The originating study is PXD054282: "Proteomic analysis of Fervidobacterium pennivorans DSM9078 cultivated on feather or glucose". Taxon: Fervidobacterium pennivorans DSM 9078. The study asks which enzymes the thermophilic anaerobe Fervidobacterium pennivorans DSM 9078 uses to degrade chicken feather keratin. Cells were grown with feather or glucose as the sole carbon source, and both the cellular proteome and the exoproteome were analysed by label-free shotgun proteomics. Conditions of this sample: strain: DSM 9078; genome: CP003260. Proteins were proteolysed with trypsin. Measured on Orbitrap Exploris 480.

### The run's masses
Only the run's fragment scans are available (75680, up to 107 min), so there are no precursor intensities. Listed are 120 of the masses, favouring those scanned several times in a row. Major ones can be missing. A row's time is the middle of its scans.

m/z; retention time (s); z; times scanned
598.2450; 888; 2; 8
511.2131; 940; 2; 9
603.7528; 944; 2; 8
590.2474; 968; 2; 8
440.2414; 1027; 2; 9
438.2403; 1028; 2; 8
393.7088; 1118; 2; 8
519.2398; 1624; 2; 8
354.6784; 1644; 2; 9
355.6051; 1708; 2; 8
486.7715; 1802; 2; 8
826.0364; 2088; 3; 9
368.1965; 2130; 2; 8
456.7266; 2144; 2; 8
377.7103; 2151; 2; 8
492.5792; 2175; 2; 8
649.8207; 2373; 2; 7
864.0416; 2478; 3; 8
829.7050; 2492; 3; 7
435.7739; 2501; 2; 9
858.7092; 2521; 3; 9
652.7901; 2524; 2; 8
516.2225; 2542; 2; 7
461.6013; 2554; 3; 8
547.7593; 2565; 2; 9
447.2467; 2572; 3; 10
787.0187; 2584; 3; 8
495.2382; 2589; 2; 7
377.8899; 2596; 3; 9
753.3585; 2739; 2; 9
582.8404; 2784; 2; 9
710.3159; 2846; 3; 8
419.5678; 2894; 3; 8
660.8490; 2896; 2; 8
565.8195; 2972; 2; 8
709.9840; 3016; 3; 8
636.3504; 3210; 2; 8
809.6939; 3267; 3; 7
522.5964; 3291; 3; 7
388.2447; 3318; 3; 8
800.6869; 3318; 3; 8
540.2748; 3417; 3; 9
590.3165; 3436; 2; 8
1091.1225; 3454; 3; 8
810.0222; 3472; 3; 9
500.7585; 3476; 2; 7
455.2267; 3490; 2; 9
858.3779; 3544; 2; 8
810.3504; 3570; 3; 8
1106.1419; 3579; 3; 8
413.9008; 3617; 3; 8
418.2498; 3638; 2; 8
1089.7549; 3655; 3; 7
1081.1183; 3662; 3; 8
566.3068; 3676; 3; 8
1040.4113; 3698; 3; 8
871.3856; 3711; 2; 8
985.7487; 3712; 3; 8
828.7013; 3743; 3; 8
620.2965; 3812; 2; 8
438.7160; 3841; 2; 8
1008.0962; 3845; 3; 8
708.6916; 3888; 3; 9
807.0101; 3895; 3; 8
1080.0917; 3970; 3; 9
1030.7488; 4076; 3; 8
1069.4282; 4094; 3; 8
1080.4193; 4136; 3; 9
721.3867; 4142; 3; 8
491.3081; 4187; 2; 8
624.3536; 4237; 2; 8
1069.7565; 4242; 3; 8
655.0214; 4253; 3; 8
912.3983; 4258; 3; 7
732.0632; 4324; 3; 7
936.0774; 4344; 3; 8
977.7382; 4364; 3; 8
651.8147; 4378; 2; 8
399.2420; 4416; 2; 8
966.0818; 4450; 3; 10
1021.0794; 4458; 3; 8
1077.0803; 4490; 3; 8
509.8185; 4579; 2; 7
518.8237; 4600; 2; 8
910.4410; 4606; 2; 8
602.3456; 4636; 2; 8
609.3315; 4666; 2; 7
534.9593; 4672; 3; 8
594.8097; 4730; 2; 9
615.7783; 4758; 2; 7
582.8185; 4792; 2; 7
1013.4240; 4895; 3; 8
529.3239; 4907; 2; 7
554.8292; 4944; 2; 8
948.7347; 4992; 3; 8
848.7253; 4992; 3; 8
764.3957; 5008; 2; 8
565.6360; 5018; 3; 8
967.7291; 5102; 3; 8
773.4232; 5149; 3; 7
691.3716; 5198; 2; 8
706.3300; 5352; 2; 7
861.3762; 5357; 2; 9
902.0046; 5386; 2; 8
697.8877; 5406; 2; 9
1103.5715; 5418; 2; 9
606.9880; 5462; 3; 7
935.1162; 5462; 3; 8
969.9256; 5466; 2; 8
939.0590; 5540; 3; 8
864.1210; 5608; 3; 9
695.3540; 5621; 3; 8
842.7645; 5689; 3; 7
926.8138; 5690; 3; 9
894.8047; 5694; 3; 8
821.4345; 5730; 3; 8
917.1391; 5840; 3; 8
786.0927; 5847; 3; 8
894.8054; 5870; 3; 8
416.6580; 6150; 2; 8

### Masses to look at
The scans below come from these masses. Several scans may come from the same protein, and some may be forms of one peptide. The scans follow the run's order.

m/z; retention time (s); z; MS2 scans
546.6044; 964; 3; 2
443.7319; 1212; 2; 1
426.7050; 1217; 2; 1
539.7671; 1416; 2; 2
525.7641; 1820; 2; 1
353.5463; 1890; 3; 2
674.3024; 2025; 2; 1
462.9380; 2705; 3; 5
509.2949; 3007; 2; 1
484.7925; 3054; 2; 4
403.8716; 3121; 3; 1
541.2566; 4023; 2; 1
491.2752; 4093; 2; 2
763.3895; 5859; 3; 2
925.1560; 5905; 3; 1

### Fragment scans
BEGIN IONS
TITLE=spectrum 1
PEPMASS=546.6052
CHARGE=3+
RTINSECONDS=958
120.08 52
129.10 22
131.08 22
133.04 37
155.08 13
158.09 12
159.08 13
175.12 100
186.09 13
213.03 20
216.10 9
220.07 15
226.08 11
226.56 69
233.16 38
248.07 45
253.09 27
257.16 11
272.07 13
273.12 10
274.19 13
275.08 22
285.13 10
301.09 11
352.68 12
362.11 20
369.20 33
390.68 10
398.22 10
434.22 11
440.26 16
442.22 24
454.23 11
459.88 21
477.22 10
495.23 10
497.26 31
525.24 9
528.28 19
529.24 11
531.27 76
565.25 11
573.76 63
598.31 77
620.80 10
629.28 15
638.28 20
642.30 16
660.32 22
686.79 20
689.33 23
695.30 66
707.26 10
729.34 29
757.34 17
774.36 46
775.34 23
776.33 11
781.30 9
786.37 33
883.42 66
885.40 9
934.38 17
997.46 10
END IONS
Assignment: LFHDKNPGMTQGHR (near certain, 99%)
Protein: 2-oxoacid:ferredoxin oxidoreductase, beta subunit (Ferpe_1200, H9UCP5)
Interpreted peaks: 175.12 = y1; 598.31 = y5; 883.42 = y8; 120.08 = imm F; 233.16 = a2; 786.37 = y7; 369.20 = y3; 497.26 = y4; 729.34 = y6; 442.22 = y8++; 689.33 = y12++; 459.88 = y12+++; 158.09 = y1-NH3; 620.80 = y11++; 495.23 = b4-H2O; 997.46 = y9; 398.22 = b3

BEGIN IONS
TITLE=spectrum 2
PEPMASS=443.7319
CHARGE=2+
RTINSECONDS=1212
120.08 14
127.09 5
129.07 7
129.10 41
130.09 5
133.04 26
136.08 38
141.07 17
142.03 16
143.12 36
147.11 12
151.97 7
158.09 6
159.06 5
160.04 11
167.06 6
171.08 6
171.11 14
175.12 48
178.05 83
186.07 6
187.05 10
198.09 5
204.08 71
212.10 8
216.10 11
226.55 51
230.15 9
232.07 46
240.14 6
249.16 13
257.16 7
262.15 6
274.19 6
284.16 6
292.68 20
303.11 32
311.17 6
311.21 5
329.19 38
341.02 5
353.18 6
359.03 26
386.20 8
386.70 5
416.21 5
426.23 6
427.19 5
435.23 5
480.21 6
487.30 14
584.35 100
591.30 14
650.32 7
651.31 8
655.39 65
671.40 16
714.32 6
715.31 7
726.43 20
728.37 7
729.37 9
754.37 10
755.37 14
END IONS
Assignment: C(cam)AAPNVVR (near certain, 99%)
Protein: 2-oxoacid:ferredoxin oxidoreductase, beta subunit (Ferpe_1200, H9UCP5)
Interpreted peaks: 584.35 = y5; 204.08 = a2; 655.39 = y6; 175.12 = y1; 232.07 = b2; 303.11 = b3; 133.04 = a1; 726.43 = y7; 292.68 = y5++; 487.30 = y4; 212.10 = PN internal; 257.16 = y2-NH3; 274.19 = y2; 158.09 = y1-NH3; 311.17 = PNV internal; 240.14 = AAP internal

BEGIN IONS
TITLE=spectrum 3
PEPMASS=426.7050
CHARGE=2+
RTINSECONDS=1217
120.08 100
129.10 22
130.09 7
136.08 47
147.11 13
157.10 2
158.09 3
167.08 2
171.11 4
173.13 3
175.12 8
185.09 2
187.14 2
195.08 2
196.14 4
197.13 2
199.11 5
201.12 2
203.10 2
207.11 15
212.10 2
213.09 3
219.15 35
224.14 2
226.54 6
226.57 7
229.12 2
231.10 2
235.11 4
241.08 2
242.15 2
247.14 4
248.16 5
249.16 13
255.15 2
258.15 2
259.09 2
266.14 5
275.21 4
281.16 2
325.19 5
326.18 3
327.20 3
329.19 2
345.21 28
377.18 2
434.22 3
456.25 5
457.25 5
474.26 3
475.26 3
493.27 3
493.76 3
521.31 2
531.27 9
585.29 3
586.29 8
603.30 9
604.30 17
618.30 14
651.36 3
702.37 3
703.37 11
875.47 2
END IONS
Assignment: AYSPC(cam)VR (toss-up, 45%)
Protein: 2-oxoacid:ferredoxin oxidoreductase, beta subunit (Ferpe_1200, H9UCP5), if the peptide is right
Interpreted peaks: 136.08 = imm Y; 207.11 = a2; 618.30 = y5; 531.27 = y4; 175.12 = y1; 266.14 = y4++; 235.11 = b2; 158.09 = y1-NH3; 434.22 = y3

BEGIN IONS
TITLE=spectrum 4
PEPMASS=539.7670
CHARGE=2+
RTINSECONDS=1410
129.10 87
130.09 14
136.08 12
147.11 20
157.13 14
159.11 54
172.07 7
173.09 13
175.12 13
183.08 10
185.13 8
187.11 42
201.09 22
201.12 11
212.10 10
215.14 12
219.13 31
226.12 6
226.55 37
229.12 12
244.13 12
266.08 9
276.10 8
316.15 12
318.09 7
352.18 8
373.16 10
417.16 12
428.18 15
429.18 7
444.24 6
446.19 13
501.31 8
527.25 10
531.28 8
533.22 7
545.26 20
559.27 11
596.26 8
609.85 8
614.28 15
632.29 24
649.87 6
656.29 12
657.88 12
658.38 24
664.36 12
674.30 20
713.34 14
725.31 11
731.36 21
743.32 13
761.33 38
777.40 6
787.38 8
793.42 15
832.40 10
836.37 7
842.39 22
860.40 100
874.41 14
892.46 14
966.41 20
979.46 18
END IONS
Assignment: VSDDKSVEIS (near certain, 99%)
Protein: 2-oxoacid:ferredoxin oxidoreductase, beta subunit (Ferpe_1200, H9UCP5)
Interpreted peaks: 860.40 = b8; 159.11 = a2; 187.11 = b2; 219.13 = y2; 632.29 = b6; 842.39 = b8-H2O; 731.36 = b7; 545.26 = b5; 979.46 = y9; 614.28 = b6-H2O; 874.41 = y8-H2O; 713.34 = b7-H2O; 446.19 = SDDK internal; 417.16 = b4; 316.15 = SVE internal; 201.12 = y2-H2O; 527.25 = b5-H2O; 318.09 = SDD internal; 777.40 = y7

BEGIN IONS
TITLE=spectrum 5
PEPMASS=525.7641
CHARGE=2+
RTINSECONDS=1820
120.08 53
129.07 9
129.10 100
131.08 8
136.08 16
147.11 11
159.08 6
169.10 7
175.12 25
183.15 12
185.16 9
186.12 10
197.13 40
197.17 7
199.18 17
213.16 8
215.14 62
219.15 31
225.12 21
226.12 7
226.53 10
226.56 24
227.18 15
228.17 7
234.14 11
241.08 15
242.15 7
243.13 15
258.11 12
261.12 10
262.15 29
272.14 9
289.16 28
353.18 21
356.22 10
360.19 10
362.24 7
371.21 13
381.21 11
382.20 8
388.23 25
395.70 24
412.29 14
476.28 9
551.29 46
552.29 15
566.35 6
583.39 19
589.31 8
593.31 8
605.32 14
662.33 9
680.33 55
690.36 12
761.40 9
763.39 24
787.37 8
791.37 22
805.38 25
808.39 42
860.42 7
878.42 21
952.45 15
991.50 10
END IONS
Assignment: ELQEYVNR (near certain, 99%)
Protein: 2-oxoacid:ferredoxin oxidoreductase, beta subunit (Ferpe_1200, H9UCP5)
Interpreted peaks: 215.14 = a2; 680.33 = y5; 551.29 = y4; 808.39 = y6; 289.16 = y2; 175.12 = y1; 388.23 = y3; 395.70 = y6-H2O++; 791.37 = y6-NH3; 225.12 = b2-H2O; 353.18 = b3-H2O; 136.08 = imm Y; 243.13 = b2; 371.21 = y3-NH3; 662.33 = y5-H2O; 272.14 = y2-NH3

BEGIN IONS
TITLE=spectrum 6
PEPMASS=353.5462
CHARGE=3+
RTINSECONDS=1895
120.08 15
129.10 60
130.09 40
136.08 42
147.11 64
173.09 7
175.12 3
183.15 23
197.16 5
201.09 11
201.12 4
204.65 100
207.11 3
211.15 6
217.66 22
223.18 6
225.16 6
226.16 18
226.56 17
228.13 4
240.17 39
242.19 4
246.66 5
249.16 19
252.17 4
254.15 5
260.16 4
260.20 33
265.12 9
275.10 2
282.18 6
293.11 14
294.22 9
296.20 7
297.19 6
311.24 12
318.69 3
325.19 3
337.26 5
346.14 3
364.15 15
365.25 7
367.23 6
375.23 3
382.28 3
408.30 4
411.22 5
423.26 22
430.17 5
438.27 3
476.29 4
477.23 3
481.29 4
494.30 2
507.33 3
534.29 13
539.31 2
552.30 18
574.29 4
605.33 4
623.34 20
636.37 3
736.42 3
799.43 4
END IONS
Assignment: PKPIAEYIK (near certain, 99%)
Protein: 2-oxoacid:ferredoxin oxidoreductase, beta subunit (Ferpe_1200, H9UCP5)
Interpreted peaks: 147.11 = y1; 129.10 = y1-H2O; 136.08 = imm Y; 130.09 = y1-NH3; 260.20 = y2; 423.26 = y3; 623.34 = y5; 552.30 = y4; 226.16 = b2; 364.15 = AEY internal; 534.29 = y4-H2O; 282.18 = PIA internal; 411.22 = PIAE internal; 242.19 = y2-H2O; 799.43 = b7; 574.29 = PIAEY internal; 605.33 = y5-H2O; 481.29 = y8++; 636.37 = b6; 318.69 = b6++; 477.23 = IAEY internal; 507.33 = b5; 736.42 = y6; 346.14 = AEY-H2O internal

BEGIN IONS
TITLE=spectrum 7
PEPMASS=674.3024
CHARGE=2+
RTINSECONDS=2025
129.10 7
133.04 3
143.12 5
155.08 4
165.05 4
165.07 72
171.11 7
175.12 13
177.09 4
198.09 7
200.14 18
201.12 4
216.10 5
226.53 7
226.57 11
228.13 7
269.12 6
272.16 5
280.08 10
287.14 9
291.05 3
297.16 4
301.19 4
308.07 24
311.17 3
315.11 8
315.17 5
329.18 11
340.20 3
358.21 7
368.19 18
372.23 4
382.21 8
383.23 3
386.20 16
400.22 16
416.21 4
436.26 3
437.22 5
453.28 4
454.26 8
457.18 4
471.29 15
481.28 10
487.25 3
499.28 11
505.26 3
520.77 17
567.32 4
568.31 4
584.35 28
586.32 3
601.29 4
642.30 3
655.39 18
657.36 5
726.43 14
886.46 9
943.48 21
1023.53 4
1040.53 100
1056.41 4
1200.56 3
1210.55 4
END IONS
Relative to scan 2, the neutral mass is about 461.14 Da heavier. The peaks in common include that scan's y1, y5, y6 and y7.
Assignment: M(ox)C(cam)PGC(cam)AAPNVVR (near certain, 99%)
Protein: 2-oxoacid:ferredoxin oxidoreductase, beta subunit (Ferpe_1200, H9UCP5)
Interpreted peaks: 1040.53 = y10; 584.35 = y5; 308.07 = b2; 943.48 = y9; 655.39 = y6; 520.77 = y10++; 726.43 = y7; 175.12 = y1; 280.08 = a2; 886.46 = y8; 382.21 = APNV internal; 315.11 = C(cam)PG internal; 1056.41 = b10-H2O; 457.18 = PGC(cam)AA internal; 155.08 = PG internal; 1200.56 = y11; 133.04 = imm C(cam); 311.17 = PNV internal; 642.30 = prec-CH4SO++

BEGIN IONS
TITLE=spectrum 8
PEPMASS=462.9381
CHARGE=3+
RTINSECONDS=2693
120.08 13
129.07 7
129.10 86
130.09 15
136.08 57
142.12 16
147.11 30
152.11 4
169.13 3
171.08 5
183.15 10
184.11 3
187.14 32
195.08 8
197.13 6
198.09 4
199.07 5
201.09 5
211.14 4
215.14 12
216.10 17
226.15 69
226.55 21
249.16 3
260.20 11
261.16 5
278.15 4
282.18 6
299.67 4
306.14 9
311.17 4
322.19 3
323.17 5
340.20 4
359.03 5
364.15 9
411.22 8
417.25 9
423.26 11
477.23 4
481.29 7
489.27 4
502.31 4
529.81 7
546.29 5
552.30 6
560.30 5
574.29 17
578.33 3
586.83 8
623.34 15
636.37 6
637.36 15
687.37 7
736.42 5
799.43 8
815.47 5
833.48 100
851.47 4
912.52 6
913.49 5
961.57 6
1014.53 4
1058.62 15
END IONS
Against scan 6, the neutral mass is about 328.18 Da heavier. Recurring here: that scan's y1, y2, y3, y4, y5, y6 and y8++.
Assignment: ITNPKPIAEYIK (near certain, 99%)
Protein: 2-oxoacid:ferredoxin oxidoreductase, beta subunit (Ferpe_1200, H9UCP5)
Interpreted peaks: 833.48 = y7; 129.10 = y1-H2O; 226.15 = PK internal; 136.08 = imm Y; 187.14 = a2; 147.11 = y1; 216.10 = TN internal; 574.29 = PIAEY internal; 637.36 = y11++; 130.09 = y1-NH3; 1058.62 = y9; 623.34 = y5; 215.14 = b2; 260.20 = y2; 423.26 = y3; 183.15 = PI-CO internal; 417.25 = y7++; 364.15 = AEY internal; 586.83 = y10++; 411.22 = PIAE internal; 687.37 = PIAEYI internal; 529.81 = y9++; 481.29 = y8++; 197.13 = b2-H2O; 636.37 = PKPIAE internal; 961.57 = y8; 552.30 = y4; 282.18 = PIA internal; 736.42 = y6; 201.09 = AE internal; 815.47 = y7-H2O; 340.20 = NPK internal; 211.14 = PI internal; 198.09 = TN-H2O internal; 311.17 = b3-H2O; 578.33 = y10-NH3++

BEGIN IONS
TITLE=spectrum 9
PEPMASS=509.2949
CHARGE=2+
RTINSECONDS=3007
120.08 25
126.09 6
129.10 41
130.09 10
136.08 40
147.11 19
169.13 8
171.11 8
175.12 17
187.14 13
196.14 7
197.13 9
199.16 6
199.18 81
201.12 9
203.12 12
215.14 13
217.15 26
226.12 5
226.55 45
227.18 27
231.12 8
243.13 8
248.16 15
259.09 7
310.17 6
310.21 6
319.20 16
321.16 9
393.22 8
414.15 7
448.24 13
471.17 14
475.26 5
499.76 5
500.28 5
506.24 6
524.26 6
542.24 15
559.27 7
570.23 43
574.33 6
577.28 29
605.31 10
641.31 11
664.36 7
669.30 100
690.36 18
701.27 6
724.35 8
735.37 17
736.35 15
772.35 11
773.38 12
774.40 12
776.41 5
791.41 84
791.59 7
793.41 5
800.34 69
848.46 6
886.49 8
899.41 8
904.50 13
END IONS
Assignment: LLTLEEATK (near certain, 99%)
Protein: 2-oxoacid:ferredoxin oxidoreductase, beta subunit (Ferpe_1200, H9UCP5)
Interpreted peaks: 791.41 = y7; 199.18 = a2; 129.10 = y1-H2O; 577.28 = y5; 227.18 = b2; 147.11 = y1; 690.36 = y6; 319.20 = y3; 248.16 = y2; 448.24 = y4; 904.50 = y8; 130.09 = y1-NH3; 886.49 = y8-H2O; 559.27 = y5-H2O; 310.21 = b3-H2O

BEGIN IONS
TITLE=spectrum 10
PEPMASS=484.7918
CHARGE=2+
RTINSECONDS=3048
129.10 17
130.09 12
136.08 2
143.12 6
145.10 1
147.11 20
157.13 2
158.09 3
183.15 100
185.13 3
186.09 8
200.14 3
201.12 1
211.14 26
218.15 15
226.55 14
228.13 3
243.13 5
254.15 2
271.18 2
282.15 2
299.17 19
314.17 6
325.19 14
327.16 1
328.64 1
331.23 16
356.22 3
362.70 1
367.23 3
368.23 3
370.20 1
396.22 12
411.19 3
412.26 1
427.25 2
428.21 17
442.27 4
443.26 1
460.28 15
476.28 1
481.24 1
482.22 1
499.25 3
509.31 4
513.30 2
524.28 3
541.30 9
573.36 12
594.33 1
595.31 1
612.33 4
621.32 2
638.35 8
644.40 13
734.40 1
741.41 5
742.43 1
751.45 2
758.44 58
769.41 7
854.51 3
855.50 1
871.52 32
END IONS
Assignment: PLNAIELAK (near certain, 99%)
Protein: 2-oxoacid:ferredoxin oxidoreductase, beta subunit (Ferpe_1200, H9UCP5)
Interpreted peaks: 183.15 = a2; 758.44 = y7; 871.52 = y8; 211.14 = b2; 147.11 = y1; 299.17 = LNA internal; 129.10 = y1-H2O; 428.21 = NAIE internal; 331.23 = y3; 460.28 = y4; 218.15 = y2; 325.19 = b3; 644.40 = y6; 396.22 = b4; 573.36 = y5; 130.09 = y1-NH3; 186.09 = NA internal; 638.35 = b6; 314.17 = AIE internal; 741.41 = y7-NH3; 243.13 = IE internal; 442.27 = y4-H2O; 509.31 = b5; 228.13 = LN internal; 356.22 = IEL internal; 200.14 = y2-H2O; 368.23 = a4; 158.09 = NA-CO internal; 185.13 = AI internal; 427.25 = AIEL internal; 157.13 = AI-CO internal; 621.32 = b6-NH3; 201.12 = y2-NH3; 412.26 = LNAI internal; 476.28 = prec-NH3++; 734.40 = b7-NH3

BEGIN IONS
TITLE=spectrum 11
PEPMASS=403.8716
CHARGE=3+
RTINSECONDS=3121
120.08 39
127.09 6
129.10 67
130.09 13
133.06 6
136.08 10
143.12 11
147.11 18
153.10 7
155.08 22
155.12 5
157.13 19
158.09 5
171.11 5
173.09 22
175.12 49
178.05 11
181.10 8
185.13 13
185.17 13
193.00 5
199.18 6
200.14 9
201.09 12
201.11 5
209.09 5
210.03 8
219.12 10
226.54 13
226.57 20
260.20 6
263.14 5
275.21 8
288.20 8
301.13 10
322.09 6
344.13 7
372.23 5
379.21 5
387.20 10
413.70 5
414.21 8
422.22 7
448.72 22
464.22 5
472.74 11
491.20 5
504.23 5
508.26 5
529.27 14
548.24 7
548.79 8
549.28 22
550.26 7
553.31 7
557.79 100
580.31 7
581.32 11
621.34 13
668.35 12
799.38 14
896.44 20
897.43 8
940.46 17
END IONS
Assignment: IAEPMDFMKK (near certain, 99%)
Protein: 2-oxoacid:ferredoxin oxidoreductase, beta subunit (Ferpe_1200, H9UCP5)
Interpreted peaks: 129.10 = y1-H2O; 120.08 = imm F; 448.72 = y7++; 896.44 = y7; 157.13 = a2; 147.11 = y1; 799.38 = y6; 185.13 = b2; 130.09 = y1-NH3; 668.35 = y5; 275.21 = y2; 553.31 = y4; 344.13 = PMD internal; 491.20 = PMDF internal; 504.23 = y8-H2O++

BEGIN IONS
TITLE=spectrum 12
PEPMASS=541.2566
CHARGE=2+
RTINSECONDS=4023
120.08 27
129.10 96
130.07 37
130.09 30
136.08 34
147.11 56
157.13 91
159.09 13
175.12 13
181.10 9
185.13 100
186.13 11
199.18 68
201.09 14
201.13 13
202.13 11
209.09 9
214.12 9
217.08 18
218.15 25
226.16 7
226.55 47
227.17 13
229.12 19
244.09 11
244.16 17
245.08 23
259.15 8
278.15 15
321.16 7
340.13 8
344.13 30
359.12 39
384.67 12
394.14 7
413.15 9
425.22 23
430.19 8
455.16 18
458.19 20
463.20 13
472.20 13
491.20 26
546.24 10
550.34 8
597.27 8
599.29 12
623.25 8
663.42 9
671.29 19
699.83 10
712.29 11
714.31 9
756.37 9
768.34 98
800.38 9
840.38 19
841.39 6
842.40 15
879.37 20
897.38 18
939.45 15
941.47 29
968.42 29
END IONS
Relative to scan 11, this peptide measures about 128.09 Da lighter. Shared peaks include that scan's b2 and y1. Moved by the same mass, divided by the ion's charge: scan 11's y4 to 425.22 (y3 here), y6 to 671.29 (y5 here), y7 to 768.34 (y6 here), y7++ to 384.67 (y6++ here).
Assignment: IAEPMDFMK (near certain, 99%)
Protein: 2-oxoacid:ferredoxin oxidoreductase, beta subunit (Ferpe_1200, H9UCP5)
Interpreted peaks: 185.13 = b2; 768.34 = y6; 129.10 = y1-H2O; 157.13 = a2; 147.11 = y1; 344.13 = PMD internal; 130.09 = y1-NH3; 968.42 = y8; 120.08 = imm F; 491.20 = PMDF internal; 425.22 = y3; 879.37 = y7-H2O; 671.29 = y5; 897.38 = y7; 278.15 = y2; 384.67 = y6++; 394.14 = MDF internal

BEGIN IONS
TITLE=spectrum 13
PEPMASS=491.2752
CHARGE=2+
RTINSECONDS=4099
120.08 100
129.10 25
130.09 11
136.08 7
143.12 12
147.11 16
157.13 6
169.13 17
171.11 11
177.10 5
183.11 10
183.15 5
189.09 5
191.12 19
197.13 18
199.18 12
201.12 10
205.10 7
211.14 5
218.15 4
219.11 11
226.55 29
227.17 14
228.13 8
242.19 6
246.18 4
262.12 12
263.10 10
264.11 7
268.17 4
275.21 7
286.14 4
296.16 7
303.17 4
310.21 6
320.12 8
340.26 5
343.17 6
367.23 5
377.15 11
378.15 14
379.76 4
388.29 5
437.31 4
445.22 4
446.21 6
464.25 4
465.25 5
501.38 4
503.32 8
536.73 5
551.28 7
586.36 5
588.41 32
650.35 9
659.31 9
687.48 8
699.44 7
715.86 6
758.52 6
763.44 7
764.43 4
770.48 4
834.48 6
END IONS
Assignment: FALM(ox)TAIAK (near certain, 99%)
Protein: 2-oxoacid:ferredoxin oxidoreductase, beta subunit (Ferpe_1200, H9UCP5)
Interpreted peaks: 120.08 = imm F; 129.10 = y1-H2O; 191.12 = a2; 147.11 = y1; 219.11 = b2; 130.09 = y1-NH3; 201.12 = y2-NH3; 650.35 = y6; 503.32 = y5; 699.44 = y7-CH4SO; 763.44 = y7; 834.48 = y8; 586.36 = y6-CH4SO; 770.48 = y8-CH4SO; 218.15 = y2

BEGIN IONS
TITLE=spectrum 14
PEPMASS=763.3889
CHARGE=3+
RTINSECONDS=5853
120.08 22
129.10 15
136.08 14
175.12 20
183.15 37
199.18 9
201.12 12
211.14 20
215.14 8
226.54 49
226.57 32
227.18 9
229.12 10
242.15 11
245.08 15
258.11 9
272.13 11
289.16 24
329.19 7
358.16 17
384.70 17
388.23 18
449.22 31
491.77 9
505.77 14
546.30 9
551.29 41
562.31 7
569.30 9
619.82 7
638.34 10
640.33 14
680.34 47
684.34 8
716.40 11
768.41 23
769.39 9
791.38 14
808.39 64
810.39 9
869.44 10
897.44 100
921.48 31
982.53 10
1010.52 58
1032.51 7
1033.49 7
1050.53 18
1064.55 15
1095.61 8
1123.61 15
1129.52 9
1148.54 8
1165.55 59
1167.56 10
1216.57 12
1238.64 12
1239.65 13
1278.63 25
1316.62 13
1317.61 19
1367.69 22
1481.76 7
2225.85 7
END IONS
Relative to scan 5, this peptide measures about 1237.63 Da heavier. Shared peaks include scan 5's y1, y2, y3, y4, y5 and y6.
Assignment: LSRPDAQEIIDELQEYVNR (near certain, 99%)
Protein: 2-oxoacid:ferredoxin oxidoreductase, beta subunit (Ferpe_1200, H9UCP5)
Interpreted peaks: 897.44 = b8; 808.39 = y6; 1165.55 = y9; 1010.52 = b9; 680.34 = y5; 551.29 = y4; 921.48 = y7; 449.22 = b8++; 1278.63 = y10; 289.16 = y2; 768.41 = b7; 1367.69 = b12; 175.12 = y1; 1050.53 = y8; 388.23 = y3; 384.70 = b7++; 358.16 = IDE internal; 1123.61 = b10; 245.08 = DE internal; 505.77 = b9++; 136.08 = imm Y; 791.38 = y6-NH3; 1239.65 = b11 iso1; 201.12 = b2; 1238.64 = b11; 272.13 = y2-NH3; 242.15 = LQ internal; 229.12 = ID internal; 982.53 = a9; 869.44 = b15++; 258.11 = QE internal; 227.18 = II internal; 569.30 = b5; 199.18 = II-CO internal; 684.34 = b12++; 619.82 = b11++; 1032.51 = y8-H2O; 562.31 = b10++; 1033.49 = y8-NH3

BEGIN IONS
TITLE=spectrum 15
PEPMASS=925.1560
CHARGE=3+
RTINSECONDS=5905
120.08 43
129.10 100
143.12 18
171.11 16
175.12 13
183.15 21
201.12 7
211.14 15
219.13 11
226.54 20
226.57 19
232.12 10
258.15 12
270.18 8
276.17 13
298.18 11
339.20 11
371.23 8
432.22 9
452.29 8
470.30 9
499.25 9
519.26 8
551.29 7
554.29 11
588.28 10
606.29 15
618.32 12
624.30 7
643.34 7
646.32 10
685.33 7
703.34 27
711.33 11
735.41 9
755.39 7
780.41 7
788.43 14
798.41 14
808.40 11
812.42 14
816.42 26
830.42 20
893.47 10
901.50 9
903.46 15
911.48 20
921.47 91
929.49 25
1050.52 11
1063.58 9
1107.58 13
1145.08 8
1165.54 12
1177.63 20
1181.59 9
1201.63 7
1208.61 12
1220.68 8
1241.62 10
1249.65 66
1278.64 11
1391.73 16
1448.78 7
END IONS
Relative to scan 14, this peptide measures about 485.30 Da heavier. Shared peaks include that scan's y1, y4, y6, y7, y8, y9 and y10.
Assignment: FKPLLSRPDAQEIIDELQEYVNR (very likely, 90%)
Protein: 2-oxoacid:ferredoxin oxidoreductase, beta subunit (Ferpe_1200, H9UCP5)
Interpreted peaks: 921.47 = y7; 1249.65 = y21++; 120.08 = imm F; 1391.73 = y11; 903.46 = y7-H2O; 276.17 = b2; 175.12 = y1; 1165.54 = y9; 808.40 = y6; 1050.52 = y8; 1278.64 = y10; 470.30 = b8++; 551.29 = y4

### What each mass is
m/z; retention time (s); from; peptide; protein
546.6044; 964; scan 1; LFHDKNPGMTQGHR; 2-oxoacid:ferredoxin oxidoreductase, beta subunit (H9UCP5)
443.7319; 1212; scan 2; C(cam)AAPNVVR; 2-oxoacid:ferredoxin oxidoreductase, beta subunit (H9UCP5)
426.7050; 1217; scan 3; AYSPC(cam)VR (only a guess); 2-oxoacid:ferredoxin oxidoreductase, beta subunit (H9UCP5), if the peptide is right
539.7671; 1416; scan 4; VSDDKSVEIS; 2-oxoacid:ferredoxin oxidoreductase, beta subunit (H9UCP5)
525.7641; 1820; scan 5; ELQEYVNR; 2-oxoacid:ferredoxin oxidoreductase, beta subunit (H9UCP5)
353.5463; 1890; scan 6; PKPIAEYIK; 2-oxoacid:ferredoxin oxidoreductase, beta subunit (H9UCP5)
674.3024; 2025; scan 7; M(ox)C(cam)PGC(cam)AAPNVVR; 2-oxoacid:ferredoxin oxidoreductase, beta subunit (H9UCP5)
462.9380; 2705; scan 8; ITNPKPIAEYIK; 2-oxoacid:ferredoxin oxidoreductase, beta subunit (H9UCP5)
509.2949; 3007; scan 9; LLTLEEATK; 2-oxoacid:ferredoxin oxidoreductase, beta subunit (H9UCP5)
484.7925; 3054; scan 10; PLNAIELAK; 2-oxoacid:ferredoxin oxidoreductase, beta subunit (H9UCP5)
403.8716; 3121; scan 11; IAEPMDFMKK; 2-oxoacid:ferredoxin oxidoreductase, beta subunit (H9UCP5)
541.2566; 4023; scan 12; IAEPMDFMK; 2-oxoacid:ferredoxin oxidoreductase, beta subunit (H9UCP5)
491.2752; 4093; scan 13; FALM(ox)TAIAK; 2-oxoacid:ferredoxin oxidoreductase, beta subunit (H9UCP5)
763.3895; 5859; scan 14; LSRPDAQEIIDELQEYVNR; 2-oxoacid:ferredoxin oxidoreductase, beta subunit (H9UCP5)
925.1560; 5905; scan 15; FKPLLSRPDAQEIIDELQEYVNR; 2-oxoacid:ferredoxin oxidoreductase, beta subunit (H9UCP5)

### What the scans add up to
- Scans 1, 2, 4, 5, 6, 7, 8, 9, 10, 11, 12, 13, 14 and 15: 14 peptides of 2-oxoacid:ferredoxin oxidoreductase, beta subunit (Ferpe_1200, H9UCP5). These scans cover residues 2-45, 200-209, 234-243, 268-279, 284-306 and 311-319 of its 324 residues. Scan 3 may belong here too.